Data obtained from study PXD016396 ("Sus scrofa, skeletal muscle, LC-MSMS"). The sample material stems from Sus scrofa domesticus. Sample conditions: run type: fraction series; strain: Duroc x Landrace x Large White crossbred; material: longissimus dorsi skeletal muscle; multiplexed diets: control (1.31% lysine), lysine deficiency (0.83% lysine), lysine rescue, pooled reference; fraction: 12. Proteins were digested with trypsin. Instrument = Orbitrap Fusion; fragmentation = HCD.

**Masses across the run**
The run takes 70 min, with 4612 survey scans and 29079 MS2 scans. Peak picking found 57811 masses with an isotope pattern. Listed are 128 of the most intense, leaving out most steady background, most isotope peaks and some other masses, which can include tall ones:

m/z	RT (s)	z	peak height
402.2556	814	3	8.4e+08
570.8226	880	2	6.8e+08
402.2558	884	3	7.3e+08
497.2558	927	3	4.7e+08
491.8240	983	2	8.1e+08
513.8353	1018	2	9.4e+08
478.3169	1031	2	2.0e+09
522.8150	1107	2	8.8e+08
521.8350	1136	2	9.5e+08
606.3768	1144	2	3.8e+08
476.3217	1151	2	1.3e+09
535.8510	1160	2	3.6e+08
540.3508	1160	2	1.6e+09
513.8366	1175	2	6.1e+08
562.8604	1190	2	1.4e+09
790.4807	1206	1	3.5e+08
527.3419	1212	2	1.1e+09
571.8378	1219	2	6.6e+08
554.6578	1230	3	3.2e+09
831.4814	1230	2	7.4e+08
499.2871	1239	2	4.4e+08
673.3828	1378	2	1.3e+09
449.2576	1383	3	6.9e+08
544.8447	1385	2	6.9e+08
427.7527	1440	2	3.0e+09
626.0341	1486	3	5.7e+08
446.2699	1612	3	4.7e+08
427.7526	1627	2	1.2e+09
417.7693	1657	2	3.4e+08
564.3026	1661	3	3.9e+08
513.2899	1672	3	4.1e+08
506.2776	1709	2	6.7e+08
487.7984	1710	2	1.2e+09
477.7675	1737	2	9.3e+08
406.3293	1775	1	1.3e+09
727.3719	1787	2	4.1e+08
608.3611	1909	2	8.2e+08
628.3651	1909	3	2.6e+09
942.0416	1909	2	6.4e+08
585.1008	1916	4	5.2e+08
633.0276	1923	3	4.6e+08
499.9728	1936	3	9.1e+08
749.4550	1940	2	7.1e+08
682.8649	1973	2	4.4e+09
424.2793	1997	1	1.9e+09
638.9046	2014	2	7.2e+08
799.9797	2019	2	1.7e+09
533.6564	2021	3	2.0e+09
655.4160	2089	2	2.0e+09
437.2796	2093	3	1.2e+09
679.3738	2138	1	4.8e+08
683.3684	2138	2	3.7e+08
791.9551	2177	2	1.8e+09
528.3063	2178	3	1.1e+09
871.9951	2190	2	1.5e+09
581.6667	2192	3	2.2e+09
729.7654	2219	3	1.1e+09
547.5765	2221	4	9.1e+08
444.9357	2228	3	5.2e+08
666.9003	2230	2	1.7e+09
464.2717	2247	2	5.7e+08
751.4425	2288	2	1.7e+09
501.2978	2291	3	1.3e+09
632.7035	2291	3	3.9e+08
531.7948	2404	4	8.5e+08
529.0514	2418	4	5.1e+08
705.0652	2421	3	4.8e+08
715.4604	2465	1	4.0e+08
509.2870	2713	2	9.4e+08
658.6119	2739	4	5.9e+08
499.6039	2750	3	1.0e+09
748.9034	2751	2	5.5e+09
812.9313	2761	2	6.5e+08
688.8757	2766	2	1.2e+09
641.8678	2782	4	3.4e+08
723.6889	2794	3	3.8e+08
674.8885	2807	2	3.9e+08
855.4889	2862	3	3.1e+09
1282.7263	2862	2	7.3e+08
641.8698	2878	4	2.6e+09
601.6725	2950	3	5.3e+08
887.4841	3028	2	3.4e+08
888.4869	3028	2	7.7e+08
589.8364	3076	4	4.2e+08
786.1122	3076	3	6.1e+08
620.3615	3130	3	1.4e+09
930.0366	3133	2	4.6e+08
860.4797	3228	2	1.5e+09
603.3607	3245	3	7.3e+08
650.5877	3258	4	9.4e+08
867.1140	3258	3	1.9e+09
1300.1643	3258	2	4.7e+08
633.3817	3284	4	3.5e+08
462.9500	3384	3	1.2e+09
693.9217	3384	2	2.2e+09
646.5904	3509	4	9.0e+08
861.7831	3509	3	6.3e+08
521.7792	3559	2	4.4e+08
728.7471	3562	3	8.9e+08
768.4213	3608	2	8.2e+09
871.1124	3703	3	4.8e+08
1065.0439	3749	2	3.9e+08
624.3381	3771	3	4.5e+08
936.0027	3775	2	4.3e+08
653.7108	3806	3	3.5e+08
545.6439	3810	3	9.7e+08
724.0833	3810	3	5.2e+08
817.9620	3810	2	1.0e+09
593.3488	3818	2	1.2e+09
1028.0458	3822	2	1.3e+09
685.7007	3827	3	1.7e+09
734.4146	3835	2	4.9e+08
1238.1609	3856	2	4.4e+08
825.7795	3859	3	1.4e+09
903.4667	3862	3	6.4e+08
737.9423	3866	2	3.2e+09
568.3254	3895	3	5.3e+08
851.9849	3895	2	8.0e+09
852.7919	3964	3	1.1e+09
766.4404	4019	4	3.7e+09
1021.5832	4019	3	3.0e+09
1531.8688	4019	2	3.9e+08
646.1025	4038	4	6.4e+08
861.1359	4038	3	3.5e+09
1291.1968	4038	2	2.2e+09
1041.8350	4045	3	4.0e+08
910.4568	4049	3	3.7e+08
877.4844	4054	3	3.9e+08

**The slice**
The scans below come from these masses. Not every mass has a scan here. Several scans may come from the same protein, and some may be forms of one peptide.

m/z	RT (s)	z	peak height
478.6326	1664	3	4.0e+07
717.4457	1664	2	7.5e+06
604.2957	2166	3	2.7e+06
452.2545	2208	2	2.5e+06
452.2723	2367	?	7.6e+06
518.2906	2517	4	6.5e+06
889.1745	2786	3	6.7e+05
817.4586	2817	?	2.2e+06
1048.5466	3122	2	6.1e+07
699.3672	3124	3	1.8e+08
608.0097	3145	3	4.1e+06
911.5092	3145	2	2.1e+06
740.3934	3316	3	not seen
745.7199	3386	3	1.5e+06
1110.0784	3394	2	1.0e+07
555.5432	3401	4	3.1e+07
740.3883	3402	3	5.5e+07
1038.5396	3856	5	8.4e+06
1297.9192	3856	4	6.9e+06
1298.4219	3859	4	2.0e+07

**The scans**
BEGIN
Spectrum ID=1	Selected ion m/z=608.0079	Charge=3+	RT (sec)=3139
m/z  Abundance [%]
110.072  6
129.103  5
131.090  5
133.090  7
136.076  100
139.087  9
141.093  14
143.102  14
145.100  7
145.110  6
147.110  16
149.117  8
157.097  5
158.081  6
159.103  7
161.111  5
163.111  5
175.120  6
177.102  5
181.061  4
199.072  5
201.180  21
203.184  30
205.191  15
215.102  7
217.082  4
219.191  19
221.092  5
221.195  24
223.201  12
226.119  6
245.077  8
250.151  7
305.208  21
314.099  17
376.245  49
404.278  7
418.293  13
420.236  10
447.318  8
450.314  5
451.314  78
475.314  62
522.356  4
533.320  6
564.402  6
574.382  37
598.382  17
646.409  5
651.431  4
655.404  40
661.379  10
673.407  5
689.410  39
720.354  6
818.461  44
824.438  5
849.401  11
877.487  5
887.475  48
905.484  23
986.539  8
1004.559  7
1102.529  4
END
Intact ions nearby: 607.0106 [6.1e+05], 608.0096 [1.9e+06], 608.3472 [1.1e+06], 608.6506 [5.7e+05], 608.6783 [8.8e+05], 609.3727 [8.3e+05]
Best match: (itraq8)-AVVDESVYGFK(itraq8)
Confidence in the match: confident
Alternative assignments: none
Protein: Titin (A0A8D0VAN1)
Identified fragments: Imm-Y = 136.076, ES-H2O internal = 199.072, VD internal = 215.102, ES internal = 217.082, YG internal = 221.092, DE internal = 245.077, b1 = 376.245, a2 = 447.318, y1 = 451.314, b2 = 475.314, b3 = 574.382, y2 = 598.382, y3 = 655.404, b4 = 689.410, b5 = 818.461, a6 = 877.487, b6-H2O = 887.475, b6 = 905.484, b7-H2O = 986.539, b7 = 1004.559

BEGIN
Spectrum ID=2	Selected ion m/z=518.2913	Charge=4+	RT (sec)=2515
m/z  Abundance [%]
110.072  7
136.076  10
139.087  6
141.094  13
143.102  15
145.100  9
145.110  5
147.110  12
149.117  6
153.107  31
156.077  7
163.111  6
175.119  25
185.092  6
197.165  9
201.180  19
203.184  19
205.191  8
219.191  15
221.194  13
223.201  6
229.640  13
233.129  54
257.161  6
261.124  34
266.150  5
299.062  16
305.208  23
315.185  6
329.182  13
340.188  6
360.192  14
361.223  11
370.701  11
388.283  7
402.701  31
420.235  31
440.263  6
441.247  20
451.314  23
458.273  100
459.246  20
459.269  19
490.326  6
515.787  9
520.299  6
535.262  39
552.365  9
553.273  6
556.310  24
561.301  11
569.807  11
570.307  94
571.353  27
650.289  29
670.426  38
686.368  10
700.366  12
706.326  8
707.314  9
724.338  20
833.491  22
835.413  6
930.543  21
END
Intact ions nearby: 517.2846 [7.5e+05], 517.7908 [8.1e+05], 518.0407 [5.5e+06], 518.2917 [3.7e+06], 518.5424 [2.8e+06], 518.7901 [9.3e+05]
Best match: (itraq8)-QSHM(ox)LLIEDMTK(itraq8)
Confidence in the match: fairly confident
Alternative assignments: none
Protein: Titin (A0A8D0VAN1)
Identified fragments: Imm-H = 110.072, b3²⁺ = 329.182, b4²⁺ = 402.701, y1 = 451.314, b5²⁺ = 459.246, b6²⁺ = 515.787, b2 = 520.299, y2 = 552.365

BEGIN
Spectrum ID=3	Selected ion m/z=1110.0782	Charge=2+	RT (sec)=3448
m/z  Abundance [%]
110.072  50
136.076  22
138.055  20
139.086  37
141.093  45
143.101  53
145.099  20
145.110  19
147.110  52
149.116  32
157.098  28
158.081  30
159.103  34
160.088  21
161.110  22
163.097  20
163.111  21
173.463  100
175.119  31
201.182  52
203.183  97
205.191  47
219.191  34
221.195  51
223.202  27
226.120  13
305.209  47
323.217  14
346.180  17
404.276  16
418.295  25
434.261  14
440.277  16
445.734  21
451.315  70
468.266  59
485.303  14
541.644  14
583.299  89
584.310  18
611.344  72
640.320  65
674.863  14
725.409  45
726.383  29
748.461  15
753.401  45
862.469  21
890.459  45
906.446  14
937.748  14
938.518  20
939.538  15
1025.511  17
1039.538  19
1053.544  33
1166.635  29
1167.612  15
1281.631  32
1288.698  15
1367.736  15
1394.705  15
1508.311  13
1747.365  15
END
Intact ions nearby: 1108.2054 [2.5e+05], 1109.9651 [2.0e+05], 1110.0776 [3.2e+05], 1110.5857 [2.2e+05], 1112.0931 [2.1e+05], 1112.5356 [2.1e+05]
Best match: (itraq8)-YDGIHYLDIVDC(cam)K(itraq8)
Confidence in the match: confident
Alternative assignments: none
Protein: Titin (A0A8D0VAN1)
Identified fragments: Imm-H = 110.072, Imm-Y = 136.076, whole tag = 305.209, a1 = 440.277, y1 = 451.315, b1 = 468.266, b2 = 583.299, y2 = 611.344, b3 = 640.320, a4 = 725.409, b4 = 753.401, a5 = 862.469, b5 = 890.459, y5 = 938.518, y6 = 1053.544, y7 = 1166.635, b8 = 1281.631, b9 = 1394.705

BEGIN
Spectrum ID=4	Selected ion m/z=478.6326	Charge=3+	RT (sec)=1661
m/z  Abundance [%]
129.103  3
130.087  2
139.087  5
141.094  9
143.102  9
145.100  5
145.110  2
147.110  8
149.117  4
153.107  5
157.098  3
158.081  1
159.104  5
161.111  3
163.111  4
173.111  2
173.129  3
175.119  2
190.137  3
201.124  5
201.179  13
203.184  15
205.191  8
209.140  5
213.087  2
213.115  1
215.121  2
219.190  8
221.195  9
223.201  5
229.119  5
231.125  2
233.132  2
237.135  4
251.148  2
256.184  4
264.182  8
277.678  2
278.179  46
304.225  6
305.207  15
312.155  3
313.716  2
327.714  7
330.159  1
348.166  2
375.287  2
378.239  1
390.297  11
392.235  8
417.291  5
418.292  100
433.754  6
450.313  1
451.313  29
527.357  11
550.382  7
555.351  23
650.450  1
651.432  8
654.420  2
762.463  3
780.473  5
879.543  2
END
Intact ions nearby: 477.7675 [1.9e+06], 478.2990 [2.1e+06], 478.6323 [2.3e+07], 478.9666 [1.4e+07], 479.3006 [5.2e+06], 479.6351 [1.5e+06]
Best match: (itraq8)-LHVETVK(itraq8)
Confidence in the match: confident
Alternative assignments: none
Protein: Titin (A0A8D0VAN1)
Identified fragments: TV-CO internal = 173.129, TV internal = 201.124, HV-CO internal = 209.140, VE internal = 229.119, HV internal = 237.135, b2²⁺ = 278.179, b3²⁺ = 327.714, a1 = 390.297, b4²⁺ = 392.235, b1 = 418.292, b5-H2O²⁺ = 433.754, y1 = 451.313, a2 = 527.357, y2 = 550.382, b2 = 555.351, y3 = 651.432, b3 = 654.420, y4-H2O = 762.463, y4 = 780.473, y5 = 879.543

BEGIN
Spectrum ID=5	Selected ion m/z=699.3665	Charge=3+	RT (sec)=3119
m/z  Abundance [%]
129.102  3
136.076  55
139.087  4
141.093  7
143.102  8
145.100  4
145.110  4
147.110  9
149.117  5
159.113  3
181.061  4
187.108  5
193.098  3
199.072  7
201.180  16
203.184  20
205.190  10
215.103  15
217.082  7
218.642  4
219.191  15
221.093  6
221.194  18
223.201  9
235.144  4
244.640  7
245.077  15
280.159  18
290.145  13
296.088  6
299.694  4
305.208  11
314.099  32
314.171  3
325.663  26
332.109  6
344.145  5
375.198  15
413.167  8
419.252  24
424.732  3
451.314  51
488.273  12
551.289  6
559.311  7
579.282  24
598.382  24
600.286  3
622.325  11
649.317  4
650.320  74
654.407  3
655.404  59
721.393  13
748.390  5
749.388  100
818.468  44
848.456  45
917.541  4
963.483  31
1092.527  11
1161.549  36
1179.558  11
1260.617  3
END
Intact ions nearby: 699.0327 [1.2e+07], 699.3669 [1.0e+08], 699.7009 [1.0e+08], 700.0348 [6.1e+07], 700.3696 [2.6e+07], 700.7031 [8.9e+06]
Relative to scan 1, this peptide measures about 274.08 Da heavier. Recurring here: scan 1's y1, y2 and y3. Shifted by that mass: that scan's b1 to 650.320 (b3 here), b2 to 749.388 (b4 here), b3 to 848.456 (b5 here), b4 to 963.483 (b6 here), b5 to 1092.527 (b7 here).
Best match: (itraq8)-NC(cam)AVVDESVYGFK(itraq8)
Confidence in the match: confident
Alternative assignments: none
Protein: Titin (A0A8D0VAN1)
Identified fragments: Imm-Y = 136.076, SV-CO internal = 159.113, SV internal = 187.108, YG-CO internal = 193.098, ES-H2O internal = 199.072, VD internal = 215.103, ES internal = 217.082, YG internal = 221.093, DE internal = 245.077, y2²⁺ = 299.694, DES-H2O internal = 314.099, VVD internal = 314.171, DES internal = 332.109, VDE internal = 344.145, b1 = 419.252, y1 = 451.314, a2 = 551.289, b2 = 579.282, y2 = 598.382, a3 = 622.325, b3 = 650.320, y3 = 655.404, a4 = 721.393, b4 = 749.388, y4 = 818.468, b5 = 848.456, y5 = 917.541, b6 = 963.483, b7 = 1092.527, b8-H2O = 1161.549, b8 = 1179.558, b9-H2O = 1260.617

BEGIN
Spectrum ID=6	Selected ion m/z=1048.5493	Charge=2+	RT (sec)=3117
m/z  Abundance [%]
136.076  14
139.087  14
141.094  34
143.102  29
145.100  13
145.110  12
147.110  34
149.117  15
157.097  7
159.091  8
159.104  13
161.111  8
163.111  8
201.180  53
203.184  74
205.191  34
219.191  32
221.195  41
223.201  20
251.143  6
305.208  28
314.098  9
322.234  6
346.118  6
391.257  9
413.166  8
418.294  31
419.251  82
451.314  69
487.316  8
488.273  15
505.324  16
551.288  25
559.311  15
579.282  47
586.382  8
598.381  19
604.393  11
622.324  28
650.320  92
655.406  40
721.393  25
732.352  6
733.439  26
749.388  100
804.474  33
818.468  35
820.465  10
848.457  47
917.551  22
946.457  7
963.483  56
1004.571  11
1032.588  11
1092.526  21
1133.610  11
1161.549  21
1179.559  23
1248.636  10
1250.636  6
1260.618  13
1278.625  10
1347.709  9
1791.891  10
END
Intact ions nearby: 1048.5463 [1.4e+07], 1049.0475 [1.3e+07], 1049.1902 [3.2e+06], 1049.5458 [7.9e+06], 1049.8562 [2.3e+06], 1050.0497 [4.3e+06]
Same neutral mass as scan 5, in a different charge state and at about the same time. Shared peaks include scan 5's b5, b6, b7, b8, y1, y2, y3 and y4.
Best match: (itraq8)-NC(cam)AVVDESVYGFK(itraq8)
Confidence in the match: confident
Alternative assignments: none
Protein: Titin (A0A8D0VAN1)
Identified fragments: Imm-Y = 136.076, a1 = 391.257, b1 = 419.251, y1 = 451.314, a2 = 551.288, b2 = 579.282, y2 = 598.381, a3 = 622.324, b3 = 650.320, y3 = 655.406, a4 = 721.393, b4 = 749.388, y4 = 818.468, a5 = 820.465, b5 = 848.457, b6-NH3 = 946.457, b6 = 963.483, y6 = 1004.571, b7 = 1092.526, y7 = 1133.610, b8-H2O = 1161.549, b8 = 1179.559, y8 = 1248.636, a9 = 1250.636, b9-H2O = 1260.618, b9 = 1278.625, y9 = 1347.709

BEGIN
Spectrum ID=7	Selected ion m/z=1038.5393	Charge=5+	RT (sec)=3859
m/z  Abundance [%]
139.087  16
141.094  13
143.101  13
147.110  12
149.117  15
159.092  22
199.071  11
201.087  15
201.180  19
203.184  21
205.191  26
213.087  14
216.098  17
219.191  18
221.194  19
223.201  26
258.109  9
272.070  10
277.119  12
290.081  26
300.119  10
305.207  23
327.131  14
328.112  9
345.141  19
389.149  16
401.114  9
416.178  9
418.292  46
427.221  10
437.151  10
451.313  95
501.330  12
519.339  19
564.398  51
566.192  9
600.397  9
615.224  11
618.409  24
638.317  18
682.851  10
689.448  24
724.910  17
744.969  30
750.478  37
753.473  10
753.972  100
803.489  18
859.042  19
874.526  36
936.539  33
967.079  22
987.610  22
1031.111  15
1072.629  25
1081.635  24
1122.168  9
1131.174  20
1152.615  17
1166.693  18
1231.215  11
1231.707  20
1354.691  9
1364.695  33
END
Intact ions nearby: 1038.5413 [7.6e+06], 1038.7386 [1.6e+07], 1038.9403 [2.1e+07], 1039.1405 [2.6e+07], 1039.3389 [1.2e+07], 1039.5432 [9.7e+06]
Best match: (itraq8)-LTVAGGAISK(itraq8)PLTDQTVAESQEAVFEC(cam)EVANPDSEGEWLK(itraq8)
Confidence in the match: confident
Alternative assignments: none
Protein: Titin (A0A8D0VAN1)
Identified fragments: Imm-W = 159.092, AE internal = 201.087, PD internal = 213.087, SQ internal = 216.098, QE internal = 258.109, EC(cam)-H2O internal = 272.070, FE internal = 277.119, EC(cam) internal = 290.081, PDS internal = 300.119, NPD internal = 327.131, TDQ internal = 345.141, C(cam)EV internal = 389.149, AESQ internal = 416.178, b1 = 418.292, FEC(cam) internal = 437.151, y1 = 451.313, b2-H2O = 501.330, b2 = 519.339, y2 = 564.398, FEC(cam)E internal = 566.192, b3-H2O = 600.397, PDSEGE internal = 615.224, b3 = 618.409, y9²⁺ = 682.851, b4 = 689.448, b10-H2O²⁺ = 744.969, y3 = 750.478, b10²⁺ = 753.972, b6 = 803.489, b12²⁺ = 859.042, b7 = 874.526, y5 = 936.539, b14²⁺ = 967.079, b8 = 987.610, b15²⁺ = 1031.111, b16-H2O²⁺ = 1072.629, b16²⁺ = 1081.635, b17-H2O²⁺ = 1122.168, b17²⁺ = 1131.174, y7 = 1152.615, b18²⁺ = 1166.693, b19²⁺ = 1231.215, b19²⁺ 13C = 1231.707, y9 = 1364.695

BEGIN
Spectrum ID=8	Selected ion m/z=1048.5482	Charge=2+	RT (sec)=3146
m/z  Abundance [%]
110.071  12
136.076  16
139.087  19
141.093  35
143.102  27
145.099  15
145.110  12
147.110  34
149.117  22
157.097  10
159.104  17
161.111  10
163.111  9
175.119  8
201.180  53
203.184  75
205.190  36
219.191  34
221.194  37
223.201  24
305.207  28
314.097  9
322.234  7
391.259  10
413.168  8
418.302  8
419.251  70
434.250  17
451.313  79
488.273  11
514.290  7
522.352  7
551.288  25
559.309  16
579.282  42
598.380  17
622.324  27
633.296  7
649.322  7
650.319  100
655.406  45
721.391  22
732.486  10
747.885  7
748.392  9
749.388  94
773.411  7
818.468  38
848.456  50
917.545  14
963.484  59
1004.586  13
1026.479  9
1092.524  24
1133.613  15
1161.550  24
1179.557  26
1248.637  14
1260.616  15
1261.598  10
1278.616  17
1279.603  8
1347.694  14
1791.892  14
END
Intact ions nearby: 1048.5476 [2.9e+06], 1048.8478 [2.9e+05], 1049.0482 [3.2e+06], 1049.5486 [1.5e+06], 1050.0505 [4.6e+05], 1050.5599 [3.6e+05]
The same precursor as scan 6 and at about the same time. Recurring here: scan 6's b9, y1, y2, y3, y4, y7, y8 and y9.
Best match: (itraq8)-NC(cam)AVVDESVYGFK(itraq8)
Confidence in the match: confident
Alternative assignments: none
Protein: Titin (A0A8D0VAN1)
Identified fragments: Imm-Y = 136.076, a1 = 391.259, b1 = 419.251, y1 = 451.313, a2 = 551.288, b2 = 579.282, y2 = 598.380, a3 = 622.324, b3-NH3 = 633.296, b3 = 650.319, y3 = 655.406, a4 = 721.391, b4 = 749.388, y4 = 818.468, b5 = 848.456, y5 = 917.545, b6 = 963.484, b7 = 1092.524, y7 = 1133.613, b8-H2O = 1161.550, b8 = 1179.557, y8 = 1248.637, b9-H2O = 1260.616, b9-NH3 = 1261.598, b9 = 1278.616, y9 = 1347.694

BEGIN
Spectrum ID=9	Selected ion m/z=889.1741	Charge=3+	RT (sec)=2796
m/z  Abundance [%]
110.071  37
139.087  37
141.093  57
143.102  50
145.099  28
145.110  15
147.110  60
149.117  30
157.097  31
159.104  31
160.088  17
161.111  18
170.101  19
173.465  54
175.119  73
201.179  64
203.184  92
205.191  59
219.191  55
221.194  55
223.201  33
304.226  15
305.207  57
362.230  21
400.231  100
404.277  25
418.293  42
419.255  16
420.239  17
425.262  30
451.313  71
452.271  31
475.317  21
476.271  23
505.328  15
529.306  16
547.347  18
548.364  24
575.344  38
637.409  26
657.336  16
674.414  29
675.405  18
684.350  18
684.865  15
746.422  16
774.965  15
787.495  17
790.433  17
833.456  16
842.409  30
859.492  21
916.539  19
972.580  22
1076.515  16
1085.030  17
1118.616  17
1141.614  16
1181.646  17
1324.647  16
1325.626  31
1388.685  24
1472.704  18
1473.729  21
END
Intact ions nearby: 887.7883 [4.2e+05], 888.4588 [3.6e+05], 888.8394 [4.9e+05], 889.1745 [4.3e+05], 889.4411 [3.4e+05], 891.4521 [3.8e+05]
Best match: (itraq8)-NGVVLESN(deam)DK(itraq8)YTVSVK(itraq8)
Confidence in the match: leaning
Alternative assignments: (itraq8)-NGVVLESNDK(itraq8)YTVSVK(itraq8) isolated at M+1 - doubtful
Deamidation and a 13C precursor both add about 1 Da.
Protein: Titin (A0A8D0VAN1), if the peptide is right
Identified fragments for the leading candidate: b1 = 419.255, y1 = 451.313, b2 = 476.271, a3 = 547.347, b3 = 575.344, y3 = 637.409, b4 = 674.414, b5 = 787.495, b10²⁺ = 833.456, b6 = 916.539, b8 = 1118.616

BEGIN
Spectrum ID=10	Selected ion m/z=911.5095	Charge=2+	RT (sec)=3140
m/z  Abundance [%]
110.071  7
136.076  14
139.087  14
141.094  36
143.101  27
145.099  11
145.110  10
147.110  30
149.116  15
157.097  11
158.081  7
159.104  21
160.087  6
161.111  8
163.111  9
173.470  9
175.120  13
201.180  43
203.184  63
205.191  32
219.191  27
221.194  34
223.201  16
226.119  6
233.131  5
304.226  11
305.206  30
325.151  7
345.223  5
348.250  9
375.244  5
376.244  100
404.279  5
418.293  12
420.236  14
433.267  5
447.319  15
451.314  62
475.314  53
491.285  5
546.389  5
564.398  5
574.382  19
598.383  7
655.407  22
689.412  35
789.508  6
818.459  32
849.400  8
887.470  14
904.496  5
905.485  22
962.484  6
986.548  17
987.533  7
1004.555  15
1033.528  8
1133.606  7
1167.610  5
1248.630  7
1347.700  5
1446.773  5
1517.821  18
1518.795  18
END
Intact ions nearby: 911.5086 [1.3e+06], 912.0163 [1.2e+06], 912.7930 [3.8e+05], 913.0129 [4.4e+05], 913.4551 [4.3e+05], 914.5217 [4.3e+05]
The same neutral mass as scan 1, in a different charge state and at about the same time. Shared peaks include scan 1's b3, b4, b5, b6, b7, y1, y2 and y3.
Best match: (itraq8)-AVVDESVYGFK(itraq8)
Confidence in the match: confident
Alternative assignments: none
Protein: Titin (A0A8D0VAN1)
Identified fragments: Imm-Y = 136.076, a1 = 348.250, b1 = 376.244, a2 = 447.319, y1 = 451.314, b2 = 475.314, a3 = 546.389, b3 = 574.382, y2 = 598.383, y3 = 655.407, b4 = 689.412, b5 = 818.459, b6-H2O = 887.470, b6 = 905.485, b7-H2O = 986.548, y6-NH3 = 987.533, b7 = 1004.555, y7 = 1133.606, b8 = 1167.610, y8 = 1248.630, y9 = 1347.700, y10 = 1446.773

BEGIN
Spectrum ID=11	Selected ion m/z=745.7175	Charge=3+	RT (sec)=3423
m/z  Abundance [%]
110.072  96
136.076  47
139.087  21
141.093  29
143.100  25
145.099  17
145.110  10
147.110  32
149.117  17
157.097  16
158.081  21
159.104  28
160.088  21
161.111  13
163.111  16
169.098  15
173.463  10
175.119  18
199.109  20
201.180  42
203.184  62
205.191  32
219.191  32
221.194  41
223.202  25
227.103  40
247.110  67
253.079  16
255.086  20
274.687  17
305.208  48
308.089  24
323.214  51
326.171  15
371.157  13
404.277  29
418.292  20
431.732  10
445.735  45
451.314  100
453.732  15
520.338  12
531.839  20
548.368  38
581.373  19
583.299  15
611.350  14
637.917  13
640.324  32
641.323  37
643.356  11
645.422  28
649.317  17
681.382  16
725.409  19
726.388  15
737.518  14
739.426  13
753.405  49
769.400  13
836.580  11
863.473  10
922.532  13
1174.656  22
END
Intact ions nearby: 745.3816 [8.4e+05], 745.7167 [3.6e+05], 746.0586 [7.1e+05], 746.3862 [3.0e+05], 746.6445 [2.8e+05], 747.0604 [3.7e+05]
Best match: (itraq8)-YDGIH(ox)YLDIVDC(cam)K(itraq8)
Confidence in the match: tentative
Alternative assignments: none
Protein: Titin (A0A8D0VAN1), if the peptide is right
Identified fragments: Imm-H = 110.072, Imm-Y = 136.076, y1 = 451.314, b5²⁺ = 453.732, b2 = 583.299, y2 = 611.350, b3 = 640.324, b8²⁺ = 649.317, a4 = 725.409, b4 = 753.405

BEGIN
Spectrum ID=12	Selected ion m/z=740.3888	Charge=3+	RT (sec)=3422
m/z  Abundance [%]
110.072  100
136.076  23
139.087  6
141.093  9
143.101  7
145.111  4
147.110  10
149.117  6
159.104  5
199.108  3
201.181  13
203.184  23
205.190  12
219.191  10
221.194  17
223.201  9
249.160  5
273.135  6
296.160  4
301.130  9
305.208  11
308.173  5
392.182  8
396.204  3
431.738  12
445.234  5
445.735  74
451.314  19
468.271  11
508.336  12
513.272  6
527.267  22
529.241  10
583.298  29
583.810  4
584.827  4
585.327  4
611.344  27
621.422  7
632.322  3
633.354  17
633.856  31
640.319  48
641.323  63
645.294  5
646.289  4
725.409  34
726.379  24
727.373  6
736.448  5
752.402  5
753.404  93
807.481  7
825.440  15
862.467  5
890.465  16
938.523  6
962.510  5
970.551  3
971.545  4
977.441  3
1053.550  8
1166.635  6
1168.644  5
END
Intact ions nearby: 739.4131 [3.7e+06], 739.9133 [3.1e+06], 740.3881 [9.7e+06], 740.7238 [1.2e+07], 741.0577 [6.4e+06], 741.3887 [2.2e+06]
The same neutral mass as scan 3, at another charge and at about the same time. Recurring here: scan 3's b1, b2, b3, b4, b5, y1, y2 and y5.
Best match: (itraq8)-YDGIHYLDIVDC(cam)K(itraq8)
Confidence in the match: confident
Alternative assignments: none
Protein: Titin (A0A8D0VAN1)
Identified fragments: Imm-H = 110.072, Imm-Y = 136.076, HY-CO internal = 273.135, HY internal = 301.130, YLD internal = 392.182, b5²⁺ = 445.735, y1 = 451.314, b1 = 468.271, b6²⁺ = 527.267, HYLD internal = 529.241, b2 = 583.298, b7²⁺ = 583.810, y2 = 611.344, b8-H2O²⁺ = 632.322, b3 = 640.319, b8²⁺ = 641.323, a4 = 725.409, y3 = 726.379, b4 = 753.404, y4 = 825.440, a5 = 862.467, b5 = 890.465, y5 = 938.523

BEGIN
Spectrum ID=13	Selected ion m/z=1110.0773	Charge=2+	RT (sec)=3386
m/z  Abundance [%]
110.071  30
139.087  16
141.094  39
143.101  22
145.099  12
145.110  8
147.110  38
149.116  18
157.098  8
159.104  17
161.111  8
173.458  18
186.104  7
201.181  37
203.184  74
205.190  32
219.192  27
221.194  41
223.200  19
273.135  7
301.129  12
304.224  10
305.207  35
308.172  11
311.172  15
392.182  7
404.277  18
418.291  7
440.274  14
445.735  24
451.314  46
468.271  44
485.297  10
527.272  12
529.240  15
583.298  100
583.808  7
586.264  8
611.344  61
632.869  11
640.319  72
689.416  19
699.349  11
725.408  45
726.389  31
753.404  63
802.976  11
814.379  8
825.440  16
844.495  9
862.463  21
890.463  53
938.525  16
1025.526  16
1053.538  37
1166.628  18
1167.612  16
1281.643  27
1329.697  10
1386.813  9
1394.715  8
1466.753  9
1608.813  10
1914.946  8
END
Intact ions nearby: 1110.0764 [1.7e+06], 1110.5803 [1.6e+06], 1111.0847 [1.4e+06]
The same precursor as scan 3. Shared peaks include that scan's b3, b4, b5, b8, b9, y1, y2 and y5.
Best match: (itraq8)-YDGIHYLDIVDC(cam)K(itraq8)
Confidence in the match: confident
Alternative assignments: none
Protein: Titin (A0A8D0VAN1)
Identified fragments: Imm-H = 110.071, HY-CO internal = 273.135, HY internal = 301.129, GIH internal = 308.172, YLD internal = 392.182, a1 = 440.274, y1 = 451.314, b1 = 468.271, b6²⁺ = 527.272, HYLD internal = 529.240, b2 = 583.298, b7²⁺ = 583.808, y2 = 611.344, b3 = 640.319, a4 = 725.408, b4 = 753.404, y4 = 825.440, a5 = 862.463, b5 = 890.463, y5 = 938.525, a6 = 1025.526, b6 = 1053.538, b7 = 1166.628, b8 = 1281.643, y8 = 1329.697, b9 = 1394.715, y9 = 1466.753, b11 = 1608.813

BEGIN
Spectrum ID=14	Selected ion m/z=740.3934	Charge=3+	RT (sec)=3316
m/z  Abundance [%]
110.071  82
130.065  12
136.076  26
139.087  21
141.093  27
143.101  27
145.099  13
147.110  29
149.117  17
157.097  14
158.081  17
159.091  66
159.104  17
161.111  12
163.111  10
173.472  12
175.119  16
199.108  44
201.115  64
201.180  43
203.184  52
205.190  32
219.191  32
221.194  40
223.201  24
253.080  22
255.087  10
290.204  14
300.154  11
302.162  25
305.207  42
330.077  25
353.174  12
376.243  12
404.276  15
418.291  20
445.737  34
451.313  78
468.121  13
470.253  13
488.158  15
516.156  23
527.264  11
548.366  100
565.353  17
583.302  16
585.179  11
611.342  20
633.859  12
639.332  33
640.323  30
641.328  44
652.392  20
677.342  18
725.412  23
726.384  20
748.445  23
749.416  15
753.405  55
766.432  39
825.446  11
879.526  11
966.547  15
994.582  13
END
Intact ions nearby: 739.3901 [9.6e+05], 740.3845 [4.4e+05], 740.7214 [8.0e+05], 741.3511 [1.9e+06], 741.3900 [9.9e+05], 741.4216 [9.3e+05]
Same precursor as scan 12, but 2 min earlier. Recurring here: that scan's b4, b5²⁺, b6²⁺, b8²⁺, y1, y2, y3 and y4.
Best match: (itraq8)-YDGIHYLDIVDC(cam)K(itraq8)
Confidence in the match: confident
Alternative assignments: none
Protein: Titin (A0A8D0VAN1)
Identified fragments: Imm-H = 110.071, Imm-Y = 136.076, b5²⁺ = 445.737, y1 = 451.313, b6²⁺ = 527.264, b2 = 583.302, y2 = 611.342, b3 = 640.323, b8²⁺ = 641.328, a4 = 725.412, y3 = 726.384, b4 = 753.405, y4 = 825.446

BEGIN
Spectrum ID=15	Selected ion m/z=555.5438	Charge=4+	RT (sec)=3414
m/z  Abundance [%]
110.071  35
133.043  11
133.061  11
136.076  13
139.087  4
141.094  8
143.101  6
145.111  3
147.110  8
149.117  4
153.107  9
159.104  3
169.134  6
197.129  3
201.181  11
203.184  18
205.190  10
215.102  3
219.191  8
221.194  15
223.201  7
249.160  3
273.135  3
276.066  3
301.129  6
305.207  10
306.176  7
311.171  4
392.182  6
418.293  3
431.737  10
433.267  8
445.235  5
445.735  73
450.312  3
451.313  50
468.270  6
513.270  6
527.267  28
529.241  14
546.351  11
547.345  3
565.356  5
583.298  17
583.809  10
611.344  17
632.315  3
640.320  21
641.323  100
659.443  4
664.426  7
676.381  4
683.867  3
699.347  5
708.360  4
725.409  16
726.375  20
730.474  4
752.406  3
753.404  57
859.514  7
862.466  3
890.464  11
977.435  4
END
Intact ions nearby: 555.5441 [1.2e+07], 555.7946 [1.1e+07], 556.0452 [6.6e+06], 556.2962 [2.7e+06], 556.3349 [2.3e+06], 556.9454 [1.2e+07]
The same neutral mass as scan 12, in a different charge state and at about the same time. Recurring here: that scan's b5, b5²⁺, b6²⁺, b7²⁺, b8²⁺, y1, y2 and y3.
Best match: (itraq8)-YDGIHYLDIVDC(cam)K(itraq8)
Confidence in the match: confident
Alternative assignments: none
Protein: Titin (A0A8D0VAN1)
Identified fragments: Imm-H = 110.071, Imm-C(cam) = 133.043, Imm-Y = 136.076, VD internal = 215.102, HY-CO internal = 273.135, DC(cam) internal = 276.066, HY internal = 301.129, y2²⁺ = 306.176, YLD internal = 392.182, b5²⁺ = 445.735, y1 = 451.313, b1 = 468.270, b6²⁺ = 527.267, HYLD internal = 529.241, b2 = 583.298, b7²⁺ = 583.809, y2 = 611.344, b8-H2O²⁺ = 632.315, b3 = 640.320, b8²⁺ = 641.323, y3-H2O = 708.360, a4 = 725.409, y3 = 726.375, b4 = 753.404, a5 = 862.466, b5 = 890.464

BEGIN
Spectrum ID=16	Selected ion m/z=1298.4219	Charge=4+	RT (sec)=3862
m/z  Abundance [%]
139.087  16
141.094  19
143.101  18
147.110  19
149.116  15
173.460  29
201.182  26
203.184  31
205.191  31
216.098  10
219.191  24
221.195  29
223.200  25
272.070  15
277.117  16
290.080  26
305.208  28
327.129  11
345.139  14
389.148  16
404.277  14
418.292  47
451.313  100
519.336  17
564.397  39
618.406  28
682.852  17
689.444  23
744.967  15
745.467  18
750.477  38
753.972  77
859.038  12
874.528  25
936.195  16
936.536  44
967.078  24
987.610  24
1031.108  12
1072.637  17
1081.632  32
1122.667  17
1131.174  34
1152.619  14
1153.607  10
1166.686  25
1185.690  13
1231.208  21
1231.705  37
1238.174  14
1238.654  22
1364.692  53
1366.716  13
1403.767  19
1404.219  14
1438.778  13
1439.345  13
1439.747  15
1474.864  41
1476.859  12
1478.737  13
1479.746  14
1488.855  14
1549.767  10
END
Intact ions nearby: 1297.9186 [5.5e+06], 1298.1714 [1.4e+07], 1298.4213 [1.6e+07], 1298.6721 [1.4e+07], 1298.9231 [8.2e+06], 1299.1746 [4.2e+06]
Best match: (itraq8)-LTVAGGAISK(itraq8)PLTDQTVAESQEAVFEC(cam)EVANPDSEGEWLK(itraq8) isolated at M+2
Confidence in the match: fairly confident
Alternative assignments: none
Protein: Titin (A0A8D0VAN1)
Identified fragments: SQ internal = 216.098, EC(cam)-H2O internal = 272.070, FE internal = 277.117, EC(cam) internal = 290.080, NPD internal = 327.129, TDQ internal = 345.139, C(cam)EV internal = 389.148, b1 = 418.292, y1 = 451.313, b2 = 519.336, y2 = 564.397, b3 = 618.406, y9²⁺ = 682.852, b4 = 689.444, b10-H2O²⁺ = 744.967, b10-NH3²⁺ = 745.467, y3 = 750.477, b10²⁺ = 753.972, b12²⁺ = 859.038, b7 = 874.528, y5 = 936.536, b14²⁺ = 967.078, b8 = 987.610, b15²⁺ = 1031.108, b16-H2O²⁺ = 1072.637, b16²⁺ = 1081.632, b17-NH3²⁺ = 1122.667, b17²⁺ = 1131.174, y7 = 1152.619, b18²⁺ = 1166.686, b19²⁺ = 1231.208, b19²⁺ 13C = 1231.705, y9 = 1364.692, b23²⁺ = 1438.778, y10 = 1478.737, y10 13C = 1479.746, y11 = 1549.767

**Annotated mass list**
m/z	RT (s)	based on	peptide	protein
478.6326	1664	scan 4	(itraq8)-LHVETVK(itraq8)	Titin (A0A8D0VAN1)
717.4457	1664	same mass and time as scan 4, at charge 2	(itraq8)-LHVETVK(itraq8)	Titin (A0A8D0VAN1)
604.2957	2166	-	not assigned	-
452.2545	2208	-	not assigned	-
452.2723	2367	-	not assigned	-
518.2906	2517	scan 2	(itraq8)-QSHM(ox)LLIEDMTK(itraq8)	Titin (A0A8D0VAN1)
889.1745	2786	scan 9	(itraq8)-NGVVLESN(deam)DK(itraq8)YTVSVK(itraq8) (uncertain)	Titin (A0A8D0VAN1), if the peptide is right
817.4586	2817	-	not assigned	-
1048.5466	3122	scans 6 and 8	(itraq8)-NC(cam)AVVDESVYGFK(itraq8)	Titin (A0A8D0VAN1)
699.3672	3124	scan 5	(itraq8)-NC(cam)AVVDESVYGFK(itraq8)	Titin (A0A8D0VAN1)
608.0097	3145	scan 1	(itraq8)-AVVDESVYGFK(itraq8)	Titin (A0A8D0VAN1)
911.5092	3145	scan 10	(itraq8)-AVVDESVYGFK(itraq8)	Titin (A0A8D0VAN1)
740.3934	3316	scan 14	(itraq8)-YDGIHYLDIVDC(cam)K(itraq8)	Titin (A0A8D0VAN1)
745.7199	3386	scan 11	(itraq8)-YDGIH(ox)YLDIVDC(cam)K(itraq8) (only a guess)	Titin (A0A8D0VAN1), if the peptide is right
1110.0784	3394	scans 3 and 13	(itraq8)-YDGIHYLDIVDC(cam)K(itraq8)	Titin (A0A8D0VAN1)
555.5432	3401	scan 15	(itraq8)-YDGIHYLDIVDC(cam)K(itraq8)	Titin (A0A8D0VAN1)
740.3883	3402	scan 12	(itraq8)-YDGIHYLDIVDC(cam)K(itraq8)	Titin (A0A8D0VAN1)
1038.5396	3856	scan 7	(itraq8)-LTVAGGAISK(itraq8)PLTDQTVAESQEAVFEC(cam)EVANPDSEGEWLK(itraq8)	Titin (A0A8D0VAN1)
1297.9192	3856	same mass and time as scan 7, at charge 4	(itraq8)-LTVAGGAISK(itraq8)PLTDQTVAESQEAVFEC(cam)EVANPDSEGEWLK(itraq8)	Titin (A0A8D0VAN1)
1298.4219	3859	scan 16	(itraq8)-LTVAGGAISK(itraq8)PLTDQTVAESQEAVFEC(cam)EVANPDSEGEWLK(itraq8) isolated at M+2	Titin (A0A8D0VAN1)

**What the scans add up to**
- Scans 1, 2, 3, 4, 5, 6, 7, 8, 10, 12, 13, 14, 15 and 16: 6 peptides of Titin (A0A8D0VAN1). These scans cover residues 1830-1842, 2347-2358, 2554-2593, 2707-2719 and 2729-2735 of its 26898 residues. Scans 9 and 11 may belong here too.